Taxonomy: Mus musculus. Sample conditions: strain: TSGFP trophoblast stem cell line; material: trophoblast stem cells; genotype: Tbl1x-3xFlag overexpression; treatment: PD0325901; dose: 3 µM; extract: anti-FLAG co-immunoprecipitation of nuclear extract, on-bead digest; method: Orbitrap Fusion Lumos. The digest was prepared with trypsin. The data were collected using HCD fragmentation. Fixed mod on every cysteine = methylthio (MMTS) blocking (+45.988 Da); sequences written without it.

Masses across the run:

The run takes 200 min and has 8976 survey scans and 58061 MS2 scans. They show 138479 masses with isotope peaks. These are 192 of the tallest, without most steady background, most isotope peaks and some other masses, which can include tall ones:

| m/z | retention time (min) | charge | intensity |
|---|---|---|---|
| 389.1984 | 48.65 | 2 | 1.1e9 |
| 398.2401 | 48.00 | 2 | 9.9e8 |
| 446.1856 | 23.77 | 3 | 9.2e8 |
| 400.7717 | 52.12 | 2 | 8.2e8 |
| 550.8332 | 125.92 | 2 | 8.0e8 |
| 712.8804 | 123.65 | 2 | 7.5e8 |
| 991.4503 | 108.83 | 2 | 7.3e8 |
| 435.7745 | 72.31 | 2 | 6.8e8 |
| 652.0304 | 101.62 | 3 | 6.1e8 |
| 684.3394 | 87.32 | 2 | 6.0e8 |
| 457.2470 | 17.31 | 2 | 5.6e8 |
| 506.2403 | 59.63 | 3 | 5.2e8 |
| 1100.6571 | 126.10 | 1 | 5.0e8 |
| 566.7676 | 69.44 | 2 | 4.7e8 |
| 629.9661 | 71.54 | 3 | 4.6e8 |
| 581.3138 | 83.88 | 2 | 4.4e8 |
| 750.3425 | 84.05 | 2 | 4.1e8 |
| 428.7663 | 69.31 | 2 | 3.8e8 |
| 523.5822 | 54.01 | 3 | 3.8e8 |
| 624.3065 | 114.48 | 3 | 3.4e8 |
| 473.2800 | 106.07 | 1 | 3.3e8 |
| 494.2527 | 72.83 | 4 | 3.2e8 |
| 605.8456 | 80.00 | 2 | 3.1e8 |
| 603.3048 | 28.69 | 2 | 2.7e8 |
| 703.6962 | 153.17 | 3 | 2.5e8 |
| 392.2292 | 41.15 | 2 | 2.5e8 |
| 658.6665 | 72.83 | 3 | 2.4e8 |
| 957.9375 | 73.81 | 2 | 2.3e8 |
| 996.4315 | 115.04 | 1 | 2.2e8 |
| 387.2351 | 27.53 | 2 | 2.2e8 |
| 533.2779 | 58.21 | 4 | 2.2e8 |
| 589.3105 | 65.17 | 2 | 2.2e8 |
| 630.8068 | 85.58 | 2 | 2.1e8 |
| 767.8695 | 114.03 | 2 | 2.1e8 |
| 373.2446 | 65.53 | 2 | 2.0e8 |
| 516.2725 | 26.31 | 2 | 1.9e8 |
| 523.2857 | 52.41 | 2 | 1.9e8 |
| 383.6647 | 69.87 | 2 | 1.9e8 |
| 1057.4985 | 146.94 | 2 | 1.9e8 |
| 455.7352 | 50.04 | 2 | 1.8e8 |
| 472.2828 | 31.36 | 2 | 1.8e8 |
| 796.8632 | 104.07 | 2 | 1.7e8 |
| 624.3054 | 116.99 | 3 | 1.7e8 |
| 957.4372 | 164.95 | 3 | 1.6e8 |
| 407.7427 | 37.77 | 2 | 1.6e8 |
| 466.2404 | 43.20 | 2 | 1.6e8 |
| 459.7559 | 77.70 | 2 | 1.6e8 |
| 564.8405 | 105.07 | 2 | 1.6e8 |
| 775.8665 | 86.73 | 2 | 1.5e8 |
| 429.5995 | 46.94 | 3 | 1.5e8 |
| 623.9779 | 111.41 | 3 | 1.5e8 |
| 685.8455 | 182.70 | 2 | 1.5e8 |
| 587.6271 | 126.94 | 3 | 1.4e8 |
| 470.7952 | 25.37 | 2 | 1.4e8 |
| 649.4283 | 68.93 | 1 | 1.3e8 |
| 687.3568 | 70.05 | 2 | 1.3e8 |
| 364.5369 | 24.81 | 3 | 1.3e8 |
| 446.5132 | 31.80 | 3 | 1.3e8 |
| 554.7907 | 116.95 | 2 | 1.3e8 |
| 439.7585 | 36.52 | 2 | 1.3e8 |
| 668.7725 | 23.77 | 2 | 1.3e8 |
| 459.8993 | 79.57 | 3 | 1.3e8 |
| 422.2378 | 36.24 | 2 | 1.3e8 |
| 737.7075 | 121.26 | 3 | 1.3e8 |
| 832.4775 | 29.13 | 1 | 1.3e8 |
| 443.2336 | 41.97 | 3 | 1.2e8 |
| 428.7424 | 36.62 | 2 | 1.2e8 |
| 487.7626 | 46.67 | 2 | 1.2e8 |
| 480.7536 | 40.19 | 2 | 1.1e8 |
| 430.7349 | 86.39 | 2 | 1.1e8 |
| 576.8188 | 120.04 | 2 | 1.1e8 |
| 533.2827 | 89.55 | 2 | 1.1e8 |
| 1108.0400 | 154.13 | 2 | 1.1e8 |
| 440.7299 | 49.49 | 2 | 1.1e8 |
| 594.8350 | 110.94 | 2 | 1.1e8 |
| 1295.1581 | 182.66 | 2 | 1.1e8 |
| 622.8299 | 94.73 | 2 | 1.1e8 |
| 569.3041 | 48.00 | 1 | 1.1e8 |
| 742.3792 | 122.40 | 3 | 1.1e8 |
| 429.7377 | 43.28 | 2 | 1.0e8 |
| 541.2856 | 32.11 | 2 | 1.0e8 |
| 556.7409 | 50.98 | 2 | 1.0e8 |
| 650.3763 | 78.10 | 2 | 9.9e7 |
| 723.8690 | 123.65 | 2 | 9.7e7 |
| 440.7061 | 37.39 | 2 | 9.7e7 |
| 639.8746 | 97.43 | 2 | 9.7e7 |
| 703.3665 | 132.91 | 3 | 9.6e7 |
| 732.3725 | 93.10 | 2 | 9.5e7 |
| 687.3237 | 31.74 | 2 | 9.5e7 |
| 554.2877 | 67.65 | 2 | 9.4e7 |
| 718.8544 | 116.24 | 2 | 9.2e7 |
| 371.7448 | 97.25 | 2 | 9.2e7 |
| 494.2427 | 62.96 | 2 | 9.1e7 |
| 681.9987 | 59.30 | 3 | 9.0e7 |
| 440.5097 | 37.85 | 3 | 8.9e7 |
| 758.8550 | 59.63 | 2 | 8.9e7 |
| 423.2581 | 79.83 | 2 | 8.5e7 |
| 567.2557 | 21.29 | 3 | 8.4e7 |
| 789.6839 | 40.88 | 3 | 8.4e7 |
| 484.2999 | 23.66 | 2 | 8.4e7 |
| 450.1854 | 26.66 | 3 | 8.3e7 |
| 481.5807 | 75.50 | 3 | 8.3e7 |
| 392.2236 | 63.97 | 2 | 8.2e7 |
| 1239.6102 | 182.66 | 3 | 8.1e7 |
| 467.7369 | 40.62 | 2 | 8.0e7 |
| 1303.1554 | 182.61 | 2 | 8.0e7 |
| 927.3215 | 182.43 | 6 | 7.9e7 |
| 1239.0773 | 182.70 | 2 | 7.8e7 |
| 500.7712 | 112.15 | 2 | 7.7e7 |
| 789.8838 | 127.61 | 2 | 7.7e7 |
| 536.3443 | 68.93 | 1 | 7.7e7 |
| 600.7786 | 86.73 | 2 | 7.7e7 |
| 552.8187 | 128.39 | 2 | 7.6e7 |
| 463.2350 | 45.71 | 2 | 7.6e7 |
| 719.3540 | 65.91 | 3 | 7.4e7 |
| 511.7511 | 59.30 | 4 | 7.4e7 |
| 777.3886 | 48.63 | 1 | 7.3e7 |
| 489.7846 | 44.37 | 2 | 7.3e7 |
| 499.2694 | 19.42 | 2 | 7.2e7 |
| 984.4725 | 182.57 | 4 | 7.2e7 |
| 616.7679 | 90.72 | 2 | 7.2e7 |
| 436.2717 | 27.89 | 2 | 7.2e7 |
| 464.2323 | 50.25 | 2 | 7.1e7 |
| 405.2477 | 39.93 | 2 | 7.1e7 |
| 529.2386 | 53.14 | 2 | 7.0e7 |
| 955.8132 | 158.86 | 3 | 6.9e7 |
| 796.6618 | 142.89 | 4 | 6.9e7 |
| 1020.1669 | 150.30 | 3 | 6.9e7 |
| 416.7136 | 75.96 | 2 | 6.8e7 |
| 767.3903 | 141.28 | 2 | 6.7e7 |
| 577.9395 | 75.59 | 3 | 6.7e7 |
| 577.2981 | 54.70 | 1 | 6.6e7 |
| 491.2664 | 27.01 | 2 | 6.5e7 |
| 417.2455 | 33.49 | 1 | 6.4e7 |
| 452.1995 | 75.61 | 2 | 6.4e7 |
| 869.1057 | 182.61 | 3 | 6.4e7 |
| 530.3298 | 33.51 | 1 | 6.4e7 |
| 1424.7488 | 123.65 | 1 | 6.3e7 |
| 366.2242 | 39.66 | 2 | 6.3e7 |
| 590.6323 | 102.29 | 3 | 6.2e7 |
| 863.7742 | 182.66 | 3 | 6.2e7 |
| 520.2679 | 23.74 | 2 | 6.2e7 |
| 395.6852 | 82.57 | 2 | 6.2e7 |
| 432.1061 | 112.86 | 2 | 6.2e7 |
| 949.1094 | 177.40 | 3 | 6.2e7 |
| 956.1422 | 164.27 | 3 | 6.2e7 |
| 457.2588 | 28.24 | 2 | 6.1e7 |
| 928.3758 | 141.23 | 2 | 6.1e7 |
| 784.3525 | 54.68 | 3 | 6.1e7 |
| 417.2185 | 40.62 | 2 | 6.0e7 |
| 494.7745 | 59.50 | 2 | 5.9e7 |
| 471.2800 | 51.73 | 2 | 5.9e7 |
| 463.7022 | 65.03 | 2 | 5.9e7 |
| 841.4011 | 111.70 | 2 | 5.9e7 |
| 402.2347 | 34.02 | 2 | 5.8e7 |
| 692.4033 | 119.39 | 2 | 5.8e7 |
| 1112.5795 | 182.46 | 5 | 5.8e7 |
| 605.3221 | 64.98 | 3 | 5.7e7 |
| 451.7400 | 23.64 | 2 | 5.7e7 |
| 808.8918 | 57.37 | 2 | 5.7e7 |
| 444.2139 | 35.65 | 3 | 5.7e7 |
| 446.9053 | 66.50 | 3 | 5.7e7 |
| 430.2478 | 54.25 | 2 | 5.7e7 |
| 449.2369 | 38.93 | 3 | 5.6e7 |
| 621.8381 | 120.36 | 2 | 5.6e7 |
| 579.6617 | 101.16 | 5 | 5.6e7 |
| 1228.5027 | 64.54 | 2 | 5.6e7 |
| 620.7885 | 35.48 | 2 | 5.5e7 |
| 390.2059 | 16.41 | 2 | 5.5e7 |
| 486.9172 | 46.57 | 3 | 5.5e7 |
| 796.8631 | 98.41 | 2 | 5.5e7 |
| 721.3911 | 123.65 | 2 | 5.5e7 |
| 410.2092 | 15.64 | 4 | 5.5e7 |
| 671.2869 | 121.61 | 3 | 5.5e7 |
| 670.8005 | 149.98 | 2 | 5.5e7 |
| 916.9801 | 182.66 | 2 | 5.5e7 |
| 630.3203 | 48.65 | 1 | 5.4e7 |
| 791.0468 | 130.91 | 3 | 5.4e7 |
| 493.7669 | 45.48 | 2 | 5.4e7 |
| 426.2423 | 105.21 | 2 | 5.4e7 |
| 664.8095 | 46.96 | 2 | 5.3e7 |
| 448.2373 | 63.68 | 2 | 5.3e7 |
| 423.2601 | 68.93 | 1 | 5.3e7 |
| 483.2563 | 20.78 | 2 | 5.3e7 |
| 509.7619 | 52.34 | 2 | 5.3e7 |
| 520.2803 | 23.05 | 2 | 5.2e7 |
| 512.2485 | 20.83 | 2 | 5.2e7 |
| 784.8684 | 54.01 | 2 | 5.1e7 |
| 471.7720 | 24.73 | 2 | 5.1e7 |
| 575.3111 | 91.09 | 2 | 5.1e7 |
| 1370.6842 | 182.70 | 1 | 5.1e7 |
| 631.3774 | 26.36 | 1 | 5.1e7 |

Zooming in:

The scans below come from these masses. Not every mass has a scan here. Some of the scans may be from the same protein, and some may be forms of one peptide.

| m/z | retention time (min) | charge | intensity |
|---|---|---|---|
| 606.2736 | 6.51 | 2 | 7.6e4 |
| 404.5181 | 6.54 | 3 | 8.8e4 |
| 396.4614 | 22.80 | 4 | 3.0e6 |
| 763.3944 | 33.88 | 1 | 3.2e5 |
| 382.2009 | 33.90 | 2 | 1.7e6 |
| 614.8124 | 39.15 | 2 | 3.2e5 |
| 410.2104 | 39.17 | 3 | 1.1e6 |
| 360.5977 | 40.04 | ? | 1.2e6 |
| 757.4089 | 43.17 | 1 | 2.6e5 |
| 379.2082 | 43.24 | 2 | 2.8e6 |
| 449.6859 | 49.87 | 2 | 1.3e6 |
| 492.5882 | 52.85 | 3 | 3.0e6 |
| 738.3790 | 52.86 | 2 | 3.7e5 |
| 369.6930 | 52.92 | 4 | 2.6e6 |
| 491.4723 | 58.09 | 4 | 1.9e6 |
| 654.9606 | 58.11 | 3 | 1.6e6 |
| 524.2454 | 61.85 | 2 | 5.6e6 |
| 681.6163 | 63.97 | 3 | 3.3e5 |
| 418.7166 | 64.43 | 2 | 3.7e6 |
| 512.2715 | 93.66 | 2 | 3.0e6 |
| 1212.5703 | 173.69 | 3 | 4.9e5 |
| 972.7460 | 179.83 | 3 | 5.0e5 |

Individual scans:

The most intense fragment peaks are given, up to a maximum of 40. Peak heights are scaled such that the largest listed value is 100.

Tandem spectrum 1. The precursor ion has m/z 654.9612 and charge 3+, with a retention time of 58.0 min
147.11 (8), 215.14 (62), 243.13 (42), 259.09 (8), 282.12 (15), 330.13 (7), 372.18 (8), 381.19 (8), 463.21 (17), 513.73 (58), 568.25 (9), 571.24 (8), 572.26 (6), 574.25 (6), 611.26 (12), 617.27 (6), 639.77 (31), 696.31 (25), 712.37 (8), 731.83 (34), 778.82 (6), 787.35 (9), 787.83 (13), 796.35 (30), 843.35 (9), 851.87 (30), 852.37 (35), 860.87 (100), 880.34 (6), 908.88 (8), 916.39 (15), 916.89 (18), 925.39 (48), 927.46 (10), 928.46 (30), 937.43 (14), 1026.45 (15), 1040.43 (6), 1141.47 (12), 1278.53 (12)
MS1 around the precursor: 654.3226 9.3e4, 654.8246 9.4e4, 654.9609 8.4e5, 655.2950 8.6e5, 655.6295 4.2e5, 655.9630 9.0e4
Ranked matches: {"LEEEALHDYREDSNDK": "high, 99%"}
Protein: Ankyrin repeat domain-containing protein 11 (Ankrd11, E9Q4F7)
Annotation: y14²⁺ 860.87 | a2 215.14 | y8²⁺ 513.73 | y15²⁺ 925.39 | b2 243.13 | y14-NH3²⁺ 852.37 | y12²⁺ 731.83 | y10²⁺ 639.77 | y14-H2O²⁺ 851.87 | y13²⁺ 796.35 | y11²⁺ 696.31 | y15-NH3²⁺ 916.89 | y4 463.21 | y15-H2O²⁺ 916.39 | y8 1026.45 | b8 937.43 | y9 1141.47 | y10 1278.53 | y13-H2O²⁺ 787.35 | y9²⁺ 571.24 | internal-EE 259.09 | b3 372.18 | b15²⁺ 908.88 | y1 147.11 | internal-EEA 330.13 | y14³⁺ 574.25 | y15³⁺ 617.27 | b5 572.26

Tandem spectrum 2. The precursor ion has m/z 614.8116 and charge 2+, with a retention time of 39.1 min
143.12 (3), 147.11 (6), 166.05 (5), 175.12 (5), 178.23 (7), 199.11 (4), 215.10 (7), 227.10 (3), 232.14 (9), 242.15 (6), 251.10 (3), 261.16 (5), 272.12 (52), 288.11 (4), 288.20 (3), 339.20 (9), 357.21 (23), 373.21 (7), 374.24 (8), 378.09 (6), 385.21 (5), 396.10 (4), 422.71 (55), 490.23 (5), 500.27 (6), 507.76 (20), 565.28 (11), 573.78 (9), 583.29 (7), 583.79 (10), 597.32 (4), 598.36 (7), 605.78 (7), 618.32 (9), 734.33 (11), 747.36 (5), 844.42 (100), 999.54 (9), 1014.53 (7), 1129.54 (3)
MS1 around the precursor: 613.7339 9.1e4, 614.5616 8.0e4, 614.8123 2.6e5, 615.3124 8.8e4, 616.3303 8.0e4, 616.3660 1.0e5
Ranked matches: {"VDGLPEKEEGR": "high, 99%"}
Protein: Ankyrin repeat domain-containing protein 11 (Ankrd11, E9Q4F7)
Annotation: y7 844.42 | y7²⁺ 422.71 | b3 272.12 | a4 357.21 | y9²⁺ 507.76 | y10²⁺ 565.28 | y5 618.32 | y2 232.14 | b2 215.10 | y9 1014.53 | b4 385.21 | y4 490.23 | y6 747.36 | y1 175.12 | internal-PE-CO 199.11 | internal-PE 227.10 | y10 1129.54

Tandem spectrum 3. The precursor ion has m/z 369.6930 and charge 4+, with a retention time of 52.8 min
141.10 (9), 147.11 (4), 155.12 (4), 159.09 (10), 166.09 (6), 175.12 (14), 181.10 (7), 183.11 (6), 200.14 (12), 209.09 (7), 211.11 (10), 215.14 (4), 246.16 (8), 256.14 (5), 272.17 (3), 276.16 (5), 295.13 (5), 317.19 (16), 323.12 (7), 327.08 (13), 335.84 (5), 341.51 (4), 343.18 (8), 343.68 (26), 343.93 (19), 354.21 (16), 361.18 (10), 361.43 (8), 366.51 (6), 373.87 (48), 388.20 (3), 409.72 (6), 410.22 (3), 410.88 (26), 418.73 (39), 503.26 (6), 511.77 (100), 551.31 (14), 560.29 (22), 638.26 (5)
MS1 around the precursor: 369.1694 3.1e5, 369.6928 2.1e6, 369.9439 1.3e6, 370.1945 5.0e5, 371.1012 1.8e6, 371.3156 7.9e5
Ranked matches: {"NLEPWERPHAAR": "high, 99%"}
Protein: Ankyrin repeat domain-containing protein 11 (Ankrd11, E9Q4F7)
Annotation: y8²⁺ 511.77 | y9³⁺ 373.87 | y7²⁺ 418.73 | b10³⁺ 410.88 | y9²⁺ 560.29 | y3 317.19 | y6²⁺ 354.21 | y5 551.31 | y1 175.12 | a2 200.14 | b2-NH3 211.11 | Imm-W 159.09 | y2 246.16 | y8-NH3²⁺ 503.26 | y7-H2O²⁺ 409.72 | y5²⁺ 276.16 | y8³⁺ 341.51 | y7-NH3²⁺ 410.22

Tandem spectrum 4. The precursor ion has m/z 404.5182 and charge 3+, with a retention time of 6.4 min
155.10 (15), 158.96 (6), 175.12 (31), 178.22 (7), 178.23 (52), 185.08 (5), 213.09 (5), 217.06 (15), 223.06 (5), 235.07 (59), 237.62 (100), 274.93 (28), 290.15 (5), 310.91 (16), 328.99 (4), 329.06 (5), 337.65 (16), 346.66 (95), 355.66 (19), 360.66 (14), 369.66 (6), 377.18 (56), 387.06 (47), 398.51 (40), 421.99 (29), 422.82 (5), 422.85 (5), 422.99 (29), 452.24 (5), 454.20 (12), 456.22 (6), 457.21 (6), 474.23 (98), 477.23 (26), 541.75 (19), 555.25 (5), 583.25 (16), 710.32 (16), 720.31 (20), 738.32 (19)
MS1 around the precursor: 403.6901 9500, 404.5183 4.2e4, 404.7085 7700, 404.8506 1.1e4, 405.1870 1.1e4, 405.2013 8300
Ranked matches: {"EEGREHPSDR": "high, 99%"}
Protein: Ankyrin repeat domain-containing protein 11 (Ankrd11, E9Q4F7)
Annotation: y4²⁺ 237.62 | y4 474.23 | y3 377.18 | precursor-H2O³⁺ 398.51 | y1 175.12 | y8²⁺ 477.23 | b6-H2O 720.31 | y9²⁺ 541.75 | b6 738.32 | a6 710.32 | b5-H2O 583.25 | b6-H2O²⁺ 360.66 | b4-H2O 454.20 | y4-NH3 457.21 | y4-H2O 456.22 | b6²⁺ 369.66 | y2 290.15

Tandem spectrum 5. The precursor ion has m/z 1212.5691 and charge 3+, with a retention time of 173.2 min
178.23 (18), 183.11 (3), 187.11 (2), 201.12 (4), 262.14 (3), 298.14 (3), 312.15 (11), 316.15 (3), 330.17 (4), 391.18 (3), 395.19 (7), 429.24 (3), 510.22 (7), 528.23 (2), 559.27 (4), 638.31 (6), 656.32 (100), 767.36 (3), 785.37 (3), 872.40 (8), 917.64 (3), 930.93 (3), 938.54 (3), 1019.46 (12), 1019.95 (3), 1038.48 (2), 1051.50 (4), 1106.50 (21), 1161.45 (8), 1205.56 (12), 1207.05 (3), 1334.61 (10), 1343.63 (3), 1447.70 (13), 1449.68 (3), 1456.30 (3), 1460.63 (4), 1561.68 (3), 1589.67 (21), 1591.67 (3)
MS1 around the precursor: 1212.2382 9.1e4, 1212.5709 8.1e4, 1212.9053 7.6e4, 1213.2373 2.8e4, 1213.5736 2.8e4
Ranked matches: {"ISEVSSDSFADHGQEPSLSTLLEVSFSEPPAEDK via the M+1 peak": "fairly high, 90%"}
Protein: Ankyrin repeat domain-containing protein 11 (Ankrd11, E9Q4F7)
Annotation: y6 656.32 | y10 1106.50 | b15 1589.67 | y13 1447.70 | y11 1205.56 | y9 1019.46 | b3-H2O 312.15 | y12 1334.61 | y8 872.40 | internal-EPPA 395.19 | internal-PPAED 510.22 | y6-H2O 638.31 | b2 201.12 | b3 330.17 | y5 559.27 | b14 1460.63 | y2 262.14 | internal-PAE 298.14 | b4 429.24 | y7 785.37 | a15 1561.68 | y3 391.18 | b2-H2O 183.11 | internal-SEV 316.15 | b23-NH3²⁺ 1207.05 | y7-H2O 767.36 | internal-VS 187.11

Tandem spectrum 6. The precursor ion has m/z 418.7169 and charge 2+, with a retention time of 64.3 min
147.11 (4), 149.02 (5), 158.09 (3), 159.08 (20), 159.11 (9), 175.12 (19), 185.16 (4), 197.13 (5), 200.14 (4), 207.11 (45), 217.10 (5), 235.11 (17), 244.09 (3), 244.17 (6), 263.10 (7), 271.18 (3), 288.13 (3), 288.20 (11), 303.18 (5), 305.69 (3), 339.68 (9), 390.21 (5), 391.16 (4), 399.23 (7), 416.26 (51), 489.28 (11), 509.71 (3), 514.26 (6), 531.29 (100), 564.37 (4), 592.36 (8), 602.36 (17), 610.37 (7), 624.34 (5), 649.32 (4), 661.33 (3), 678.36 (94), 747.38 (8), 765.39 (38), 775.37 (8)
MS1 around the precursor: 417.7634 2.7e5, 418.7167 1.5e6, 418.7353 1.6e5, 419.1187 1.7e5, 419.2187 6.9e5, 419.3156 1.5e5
Ranked matches: {"ASFDQLR": "high, 99%"}
Protein: Ankyrin repeat domain-containing protein 11 (Ankrd11, E9Q4F7)
Annotation: y4 531.29 | y5 678.36 | y3 416.26 | internal-SF-CO 207.11 | y6 765.39 | b2 159.08 | y1 175.12 | internal-SF 235.11 | y2 288.20 | y5²⁺ 339.68 | y6-H2O 747.38 | internal-FD 263.10 | y3-NH3 399.23 | y4-NH3 514.26 | internal-SF-H2O 217.10 | internal-FDQ 391.16 | internal-DQ 244.09 | y2-NH3 271.18 | b3-H2O 288.13 | y5-NH3 661.33 | y1-NH3 158.09

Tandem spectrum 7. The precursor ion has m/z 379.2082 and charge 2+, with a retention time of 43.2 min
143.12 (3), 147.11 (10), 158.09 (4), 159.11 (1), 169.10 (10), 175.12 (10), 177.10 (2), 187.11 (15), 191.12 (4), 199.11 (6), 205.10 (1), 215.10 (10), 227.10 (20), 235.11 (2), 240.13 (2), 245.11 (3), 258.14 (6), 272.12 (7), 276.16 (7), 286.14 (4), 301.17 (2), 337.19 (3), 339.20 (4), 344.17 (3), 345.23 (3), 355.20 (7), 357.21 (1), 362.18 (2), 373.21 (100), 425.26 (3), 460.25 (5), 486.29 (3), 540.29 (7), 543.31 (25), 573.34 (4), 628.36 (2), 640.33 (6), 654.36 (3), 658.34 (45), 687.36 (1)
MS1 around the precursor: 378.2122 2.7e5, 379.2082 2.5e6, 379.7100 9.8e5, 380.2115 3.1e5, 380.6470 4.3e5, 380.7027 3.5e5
Against scan 2, the neutral mass is about 471.21 Da lighter. Shared peaks include scan 2's b2 and b3. Moved by the same mass: that scan's y5 to 147.11 (y1 here), y6 to 276.16 (y2 here), y7 to 373.21 (y3 here), y9 to 543.31 (y5 here), y10 to 658.34 (y6 here).
Ranked matches: {"VDGLPEK": "high, 99%"}
Protein: Ankyrin repeat domain-containing protein 11 (Ankrd11, E9Q4F7)
Annotation: y3 373.21 | y6 658.34 | y5 543.31 | internal-PE 227.10 | a2 187.11 | y1 147.11 | b2 215.10 | y3-H2O 355.20 | y2 276.16 | b3 272.12 | internal-PE-CO 199.11 | y2-H2O 258.14 | y6-H2O 640.33 | internal-DGL 286.14 | y4 486.29

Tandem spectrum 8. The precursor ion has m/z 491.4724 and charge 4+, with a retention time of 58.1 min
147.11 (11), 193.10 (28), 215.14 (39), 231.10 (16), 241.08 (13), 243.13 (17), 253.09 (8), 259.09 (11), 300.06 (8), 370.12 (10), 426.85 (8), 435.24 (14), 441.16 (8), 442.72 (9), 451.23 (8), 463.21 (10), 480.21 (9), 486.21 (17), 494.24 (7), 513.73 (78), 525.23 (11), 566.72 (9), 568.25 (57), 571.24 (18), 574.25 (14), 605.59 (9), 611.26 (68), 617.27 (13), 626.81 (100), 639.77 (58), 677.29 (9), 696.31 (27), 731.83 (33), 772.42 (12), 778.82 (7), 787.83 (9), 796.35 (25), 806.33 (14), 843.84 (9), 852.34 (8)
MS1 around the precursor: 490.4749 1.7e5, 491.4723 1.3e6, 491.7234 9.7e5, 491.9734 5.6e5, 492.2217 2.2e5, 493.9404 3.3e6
The same neutral mass as scan 1, at another charge and at about the same time. Recurring here: scan 1's y8²⁺, y9²⁺, y10²⁺, y11²⁺, y12²⁺, y13²⁺, y14³⁺ and y15³⁺.
Ranked matches: {"LEEEALHDYREDSNDK": "high, 99%"}
Protein: Ankyrin repeat domain-containing protein 11 (Ankrd11, E9Q4F7)
Annotation: y8²⁺ 513.73 | y10²⁺ 639.77 | a2 215.14 | y12²⁺ 731.83 | y11²⁺ 696.31 | y13²⁺ 796.35 | y9²⁺ 571.24 | b2 243.13 | internal-EE-CO 231.10 | y14³⁺ 574.25 | internal-EE-H2O 241.08 | y15³⁺ 617.27 | y1 147.11 | internal-EE 259.09 | y4 463.21 | y13-NH3²⁺ 787.83 | y10³⁺ 426.85 | internal-HD 253.09

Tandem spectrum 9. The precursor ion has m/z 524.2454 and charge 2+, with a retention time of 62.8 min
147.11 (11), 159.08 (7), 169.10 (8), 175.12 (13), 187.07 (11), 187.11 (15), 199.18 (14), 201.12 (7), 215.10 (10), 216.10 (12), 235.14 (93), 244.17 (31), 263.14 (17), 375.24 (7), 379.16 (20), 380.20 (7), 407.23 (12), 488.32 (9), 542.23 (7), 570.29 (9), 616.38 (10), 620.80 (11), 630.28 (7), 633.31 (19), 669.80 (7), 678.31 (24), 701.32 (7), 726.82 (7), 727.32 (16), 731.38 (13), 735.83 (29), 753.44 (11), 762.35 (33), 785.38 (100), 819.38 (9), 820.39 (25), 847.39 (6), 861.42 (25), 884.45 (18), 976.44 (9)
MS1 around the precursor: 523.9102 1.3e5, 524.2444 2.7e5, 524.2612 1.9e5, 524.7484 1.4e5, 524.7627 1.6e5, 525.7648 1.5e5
Ranked matches: {"ADVEEELDK": "high, 99%"}
Protein: Ankyrin repeat domain-containing protein 11 (Ankrd11, E9Q4F7)
Annotation: y6 762.35 | y7 861.42 | y5 633.31 | b2 187.07 | y1 147.11 | y8 976.44 | a2 159.08
Probably co-isolated: YVSQYYPK (2+, m/z 524.26): y2 244.17 | b2 263.14 | y3 407.23 | y4 570.29 | y6 785.38 | y7 884.45

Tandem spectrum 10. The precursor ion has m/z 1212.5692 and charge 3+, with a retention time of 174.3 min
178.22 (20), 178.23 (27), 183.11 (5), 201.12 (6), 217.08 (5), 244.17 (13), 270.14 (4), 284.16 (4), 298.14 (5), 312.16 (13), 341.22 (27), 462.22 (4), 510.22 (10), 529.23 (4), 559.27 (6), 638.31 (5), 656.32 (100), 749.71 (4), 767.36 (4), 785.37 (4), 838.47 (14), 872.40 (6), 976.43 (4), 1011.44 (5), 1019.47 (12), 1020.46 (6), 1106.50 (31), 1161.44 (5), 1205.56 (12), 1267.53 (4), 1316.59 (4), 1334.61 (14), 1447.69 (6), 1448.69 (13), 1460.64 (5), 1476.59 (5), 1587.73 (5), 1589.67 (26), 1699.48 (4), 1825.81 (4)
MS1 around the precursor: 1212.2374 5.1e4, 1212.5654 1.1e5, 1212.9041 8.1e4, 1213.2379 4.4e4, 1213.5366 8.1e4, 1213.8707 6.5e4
Ranked matches: {"ISEVSSDSFADHGQEPSLSTLLEVSFSEPPAEDK via the M+1 peak": "fairly high, 90%"}
Protein: Ankyrin repeat domain-containing protein 11 (Ankrd11, E9Q4F7)
Annotation: y6 656.32 | y10 1106.50 | b15 1589.67 | y12 1334.61 | y13 13C 1448.69 | b3-H2O 312.16 | y11 1205.56 | y9 1019.47 | internal-PPAED 510.22 | y5 559.27 | b2 201.12 | y13 1447.69 | y8 872.40 | b14 1460.64 | internal-SE 217.08 | b2-H2O 183.11 | internal-PAE 298.14 | y6-H2O 638.31 | y4 462.22 | y7-H2O 767.36 | y7 785.37

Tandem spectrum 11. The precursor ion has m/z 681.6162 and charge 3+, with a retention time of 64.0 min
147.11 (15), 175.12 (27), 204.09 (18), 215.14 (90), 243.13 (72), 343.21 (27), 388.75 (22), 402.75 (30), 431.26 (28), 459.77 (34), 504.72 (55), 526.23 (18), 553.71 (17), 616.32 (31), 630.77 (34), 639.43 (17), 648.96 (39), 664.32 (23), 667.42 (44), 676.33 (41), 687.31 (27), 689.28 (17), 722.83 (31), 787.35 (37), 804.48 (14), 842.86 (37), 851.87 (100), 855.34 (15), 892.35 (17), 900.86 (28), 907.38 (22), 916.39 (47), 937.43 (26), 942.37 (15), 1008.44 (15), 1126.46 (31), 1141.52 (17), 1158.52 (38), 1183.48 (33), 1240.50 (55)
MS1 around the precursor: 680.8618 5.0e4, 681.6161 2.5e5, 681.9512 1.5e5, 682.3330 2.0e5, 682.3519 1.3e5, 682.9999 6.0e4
Relative to scan 1, this peptide measures about 79.97 Da heavier. Recurring here: that scan's b2, b8 and y1. Shifted by that mass, divided by the ion's charge: that scan's y8²⁺ to 553.71, y14²⁺ to 900.86.
Ranked matches: {"LEEEALHDYREDS(+79.97)NDK": "fairly high, 90%"}
Protein: Ankyrin repeat domain-containing protein 11 (Ankrd11, E9Q4F7)
Annotation: y14-H3PO4²⁺ 851.87 | a2 215.14 | b2 243.13 | y8-H3PO4²⁺ 504.72 | y15-H3PO4²⁺ 916.39 | precursor-H3PO4³⁺ 648.96 | y13-H3PO4²⁺ 787.35 | y10-H3PO4²⁺ 630.77 | y12-H3PO4²⁺ 722.83 | y14²⁺ 900.86 | y11-H3PO4²⁺ 687.31 | b8 937.43 | y8²⁺ 553.71 | y1 147.11 | y8-H3PO4 1008.44

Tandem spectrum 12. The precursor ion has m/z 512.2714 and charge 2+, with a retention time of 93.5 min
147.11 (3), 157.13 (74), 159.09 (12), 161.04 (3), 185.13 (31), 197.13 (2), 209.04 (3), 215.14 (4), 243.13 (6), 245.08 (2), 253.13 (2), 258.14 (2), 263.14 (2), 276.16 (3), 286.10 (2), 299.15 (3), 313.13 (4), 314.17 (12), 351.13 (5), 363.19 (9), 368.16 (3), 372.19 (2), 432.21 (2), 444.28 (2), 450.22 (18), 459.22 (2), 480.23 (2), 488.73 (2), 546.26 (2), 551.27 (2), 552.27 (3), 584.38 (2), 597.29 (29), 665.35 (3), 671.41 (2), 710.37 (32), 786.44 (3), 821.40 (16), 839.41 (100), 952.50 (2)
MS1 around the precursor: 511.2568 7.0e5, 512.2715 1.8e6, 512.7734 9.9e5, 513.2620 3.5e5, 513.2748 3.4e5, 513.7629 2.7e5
Ranked matches: {"AIELFSSEK": "high, 99%"}
Protein: Ankyrin repeat domain-containing protein 11 (Ankrd11, E9Q4F7)
Annotation: y7 839.41 | a2 157.13 | y6 710.37 | b2 185.13 | y5 597.29 | y4 450.22 | y7-H2O 821.40 | b3 314.17 | y3 363.19 | internal-IE 243.13 | internal-IE-CO 215.14 | y2 276.16 | y1 147.11 | y5²⁺ 299.15 | y8 952.50 | y2-H2O 258.14 | y4-H2O 432.21

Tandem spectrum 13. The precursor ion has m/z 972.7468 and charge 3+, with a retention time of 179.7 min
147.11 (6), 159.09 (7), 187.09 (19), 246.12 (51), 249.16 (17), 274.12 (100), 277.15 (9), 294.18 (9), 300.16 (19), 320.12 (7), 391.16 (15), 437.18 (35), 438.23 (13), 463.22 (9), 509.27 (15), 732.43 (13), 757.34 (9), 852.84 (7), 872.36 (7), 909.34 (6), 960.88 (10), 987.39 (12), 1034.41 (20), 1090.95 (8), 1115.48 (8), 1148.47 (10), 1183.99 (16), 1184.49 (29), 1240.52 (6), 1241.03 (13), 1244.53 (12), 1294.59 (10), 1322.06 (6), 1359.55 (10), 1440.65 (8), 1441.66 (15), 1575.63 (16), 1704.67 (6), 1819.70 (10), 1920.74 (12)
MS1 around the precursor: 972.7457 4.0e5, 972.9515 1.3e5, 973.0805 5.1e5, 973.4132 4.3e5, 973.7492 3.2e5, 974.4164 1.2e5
Ranked matches: {"SWYIADIFTDESEDEKDDCVAGSFK": "high, 99%"}
Protein: Ankyrin repeat domain-containing protein 11 (Ankrd11, E9Q4F7)
Annotation: b2 274.12 | a2 246.12 | b3 437.18 | y21²⁺ 13C 1184.49 | y18²⁺ 1034.41 | internal-IAD 300.16 | y21²⁺ 1183.99 | y14 1575.63 | y5 509.27 | y4 438.23 | y22²⁺ 13C 1241.03 | y17 1920.74 | y9 987.39 | y11 1244.53 | y20²⁺ 1148.47 | y16 1819.70 | y12 1359.55 | y17²⁺ 960.88 | y2-NH3 277.15 | internal-YIAD 463.22 | y2 294.18 | y7 757.34 | y10 1115.48 | y19²⁺ 1090.95 | y8 872.36 | Imm-W 159.09 | y15²⁺ 852.84 | y23²⁺ 1322.06 | y22²⁺ 1240.52 | y1 147.11 | y15 1704.67

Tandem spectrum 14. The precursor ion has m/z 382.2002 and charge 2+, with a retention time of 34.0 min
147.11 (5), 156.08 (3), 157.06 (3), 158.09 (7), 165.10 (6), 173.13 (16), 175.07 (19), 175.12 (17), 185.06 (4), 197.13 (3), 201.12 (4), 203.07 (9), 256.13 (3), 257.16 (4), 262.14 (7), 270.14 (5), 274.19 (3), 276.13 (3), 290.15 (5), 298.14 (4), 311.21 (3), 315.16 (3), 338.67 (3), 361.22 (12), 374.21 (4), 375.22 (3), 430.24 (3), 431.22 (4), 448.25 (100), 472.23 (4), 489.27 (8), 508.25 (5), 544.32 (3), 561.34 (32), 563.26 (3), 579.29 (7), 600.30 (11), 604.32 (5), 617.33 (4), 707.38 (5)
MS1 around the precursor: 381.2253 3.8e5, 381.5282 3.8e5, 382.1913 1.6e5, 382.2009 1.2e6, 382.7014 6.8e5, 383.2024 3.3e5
Ranked matches: {"DSISSVR": "fairly high, 95%"}
Protein: Ankyrin repeat domain-containing protein 11 (Ankrd11, E9Q4F7)
Annotation: y4 448.25 | y5 561.34 | a2 175.07 | y1 175.12 | internal-SI-CO 173.13 | y3 361.22 | b2 203.07 | y1-NH3 158.09 | internal-SI 201.12 | b3-H2O 298.14 | b2-H2O 185.06 | y2-NH3 257.16 | y4-NH3 431.22 | y4-H2O 430.24 | y2 274.19

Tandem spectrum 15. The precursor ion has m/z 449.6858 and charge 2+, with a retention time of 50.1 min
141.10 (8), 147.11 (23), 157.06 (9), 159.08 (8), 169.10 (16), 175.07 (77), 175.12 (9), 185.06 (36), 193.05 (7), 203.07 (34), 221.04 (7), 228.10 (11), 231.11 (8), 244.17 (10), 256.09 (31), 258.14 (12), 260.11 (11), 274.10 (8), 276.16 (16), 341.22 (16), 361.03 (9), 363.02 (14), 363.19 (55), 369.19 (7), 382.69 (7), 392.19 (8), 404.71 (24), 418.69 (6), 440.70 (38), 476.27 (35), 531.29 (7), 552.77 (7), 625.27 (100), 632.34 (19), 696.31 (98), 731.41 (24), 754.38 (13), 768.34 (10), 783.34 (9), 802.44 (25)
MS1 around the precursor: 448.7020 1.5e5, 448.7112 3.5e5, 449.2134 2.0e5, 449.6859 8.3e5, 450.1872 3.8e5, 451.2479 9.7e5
Ranked matches: {"DSACLSEK": "high, 99%"}
Protein: Ankyrin repeat domain-containing protein 11 (Ankrd11, E9Q4F7)
Annotation: y5 625.27 | y6 696.31 | a2 175.07 | y3 363.19 | b2-H2O 185.06 | y4 476.27 | b2 203.07 | b3-H2O 256.09 | y1 147.11 | y2 276.16 | y2-H2O 258.14 | y7 783.34 | internal-SA 159.08 | b3 274.10 | internal-AC-CO 193.05 | internal-AC 221.04

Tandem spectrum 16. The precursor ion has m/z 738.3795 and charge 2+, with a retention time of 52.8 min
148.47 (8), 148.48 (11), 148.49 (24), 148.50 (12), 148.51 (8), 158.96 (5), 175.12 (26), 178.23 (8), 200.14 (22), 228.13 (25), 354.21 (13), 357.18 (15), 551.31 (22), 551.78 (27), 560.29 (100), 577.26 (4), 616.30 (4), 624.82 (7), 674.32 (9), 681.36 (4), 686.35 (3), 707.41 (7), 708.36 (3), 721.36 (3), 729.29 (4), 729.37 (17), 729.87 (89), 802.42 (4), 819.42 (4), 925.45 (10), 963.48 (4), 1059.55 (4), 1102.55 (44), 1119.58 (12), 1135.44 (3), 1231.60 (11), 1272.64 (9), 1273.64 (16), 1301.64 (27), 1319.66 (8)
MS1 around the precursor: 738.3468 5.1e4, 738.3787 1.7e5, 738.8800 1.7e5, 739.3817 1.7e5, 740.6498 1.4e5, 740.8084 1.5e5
Same neutral mass as scan 3, in a different charge state and at about the same time. The peaks in common include that scan's y1, y5, y6²⁺ and y9²⁺.
Ranked matches: {"NLEPWERPHAAR": "high, 99%"}
Protein: Ankyrin repeat domain-containing protein 11 (Ankrd11, E9Q4F7)
Annotation: y9²⁺ 560.29 | precursor-NH3²⁺ 729.87 | y9-NH3 1102.55 | y9-NH3²⁺ 551.78 | b11 1301.64 | y1 175.12 | b2 228.13 | a2 200.14 | y5 551.31 | precursor-H2O²⁺ 729.37 | a11 1273.64 | b3 357.18 | y6²⁺ 354.21 | y9 1119.58 | y10-NH3 1231.60 | b7 925.45 | y6 707.41 | y10²⁺ 624.82 | y10-NH3²⁺ 616.30 | y11²⁺ 681.36 | y7-NH3 819.42

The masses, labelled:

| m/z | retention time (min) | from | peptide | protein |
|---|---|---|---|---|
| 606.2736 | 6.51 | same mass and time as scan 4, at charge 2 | EEGREHPSDR | Ankrd11 |
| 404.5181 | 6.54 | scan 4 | EEGREHPSDR | Ankrd11 |
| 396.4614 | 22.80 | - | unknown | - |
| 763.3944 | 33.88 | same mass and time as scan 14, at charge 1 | DSISSVR | Ankrd11 |
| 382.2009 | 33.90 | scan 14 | DSISSVR | Ankrd11 |
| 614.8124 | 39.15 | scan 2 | VDGLPEKEEGR | Ankrd11 |
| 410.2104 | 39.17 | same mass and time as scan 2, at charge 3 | VDGLPEKEEGR | Ankrd11 |
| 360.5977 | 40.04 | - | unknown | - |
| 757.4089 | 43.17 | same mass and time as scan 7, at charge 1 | VDGLPEK | Ankrd11 |
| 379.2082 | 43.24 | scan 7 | VDGLPEK | Ankrd11 |
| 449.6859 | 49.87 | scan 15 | DSACLSEK | Ankrd11 |
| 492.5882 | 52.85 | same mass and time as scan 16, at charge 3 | NLEPWERPHAAR | Ankrd11 |
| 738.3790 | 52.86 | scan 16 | NLEPWERPHAAR | Ankrd11 |
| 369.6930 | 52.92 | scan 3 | NLEPWERPHAAR | Ankrd11 |
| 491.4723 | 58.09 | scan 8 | LEEEALHDYREDSNDK | Ankrd11 |
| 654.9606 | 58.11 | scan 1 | LEEEALHDYREDSNDK | Ankrd11 |
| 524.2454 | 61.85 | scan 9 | ADVEEELDK | Ankrd11 |
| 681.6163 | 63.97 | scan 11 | LEEEALHDYREDS(+79.97)NDK | Ankrd11 |
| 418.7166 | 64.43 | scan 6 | ASFDQLR | Ankrd11 |
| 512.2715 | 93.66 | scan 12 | AIELFSSEK | Ankrd11 |
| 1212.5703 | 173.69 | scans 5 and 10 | ISEVSSDSFADHGQEPSLSTLLEVSFSEPPAEDK via the M+1 peak | Ankrd11 |
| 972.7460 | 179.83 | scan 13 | SWYIADIFTDESEDEKDDCVAGSFK | Ankrd11 |

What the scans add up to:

- Scans 1, 2, 3, 4, 5, 6, 7, 8, 9, 10, 11, 12, 13, 14, 15 and 16: 12 peptides of Ankyrin repeat domain-containing protein 11 (Ankrd11, E9Q4F7). These scans cover residues 989-1000, 1069-1075, 1103-1127, 1137-1153, 1280-1329, 1332-1339, 1378-1384 and 1408-1425 of its 2643 residues.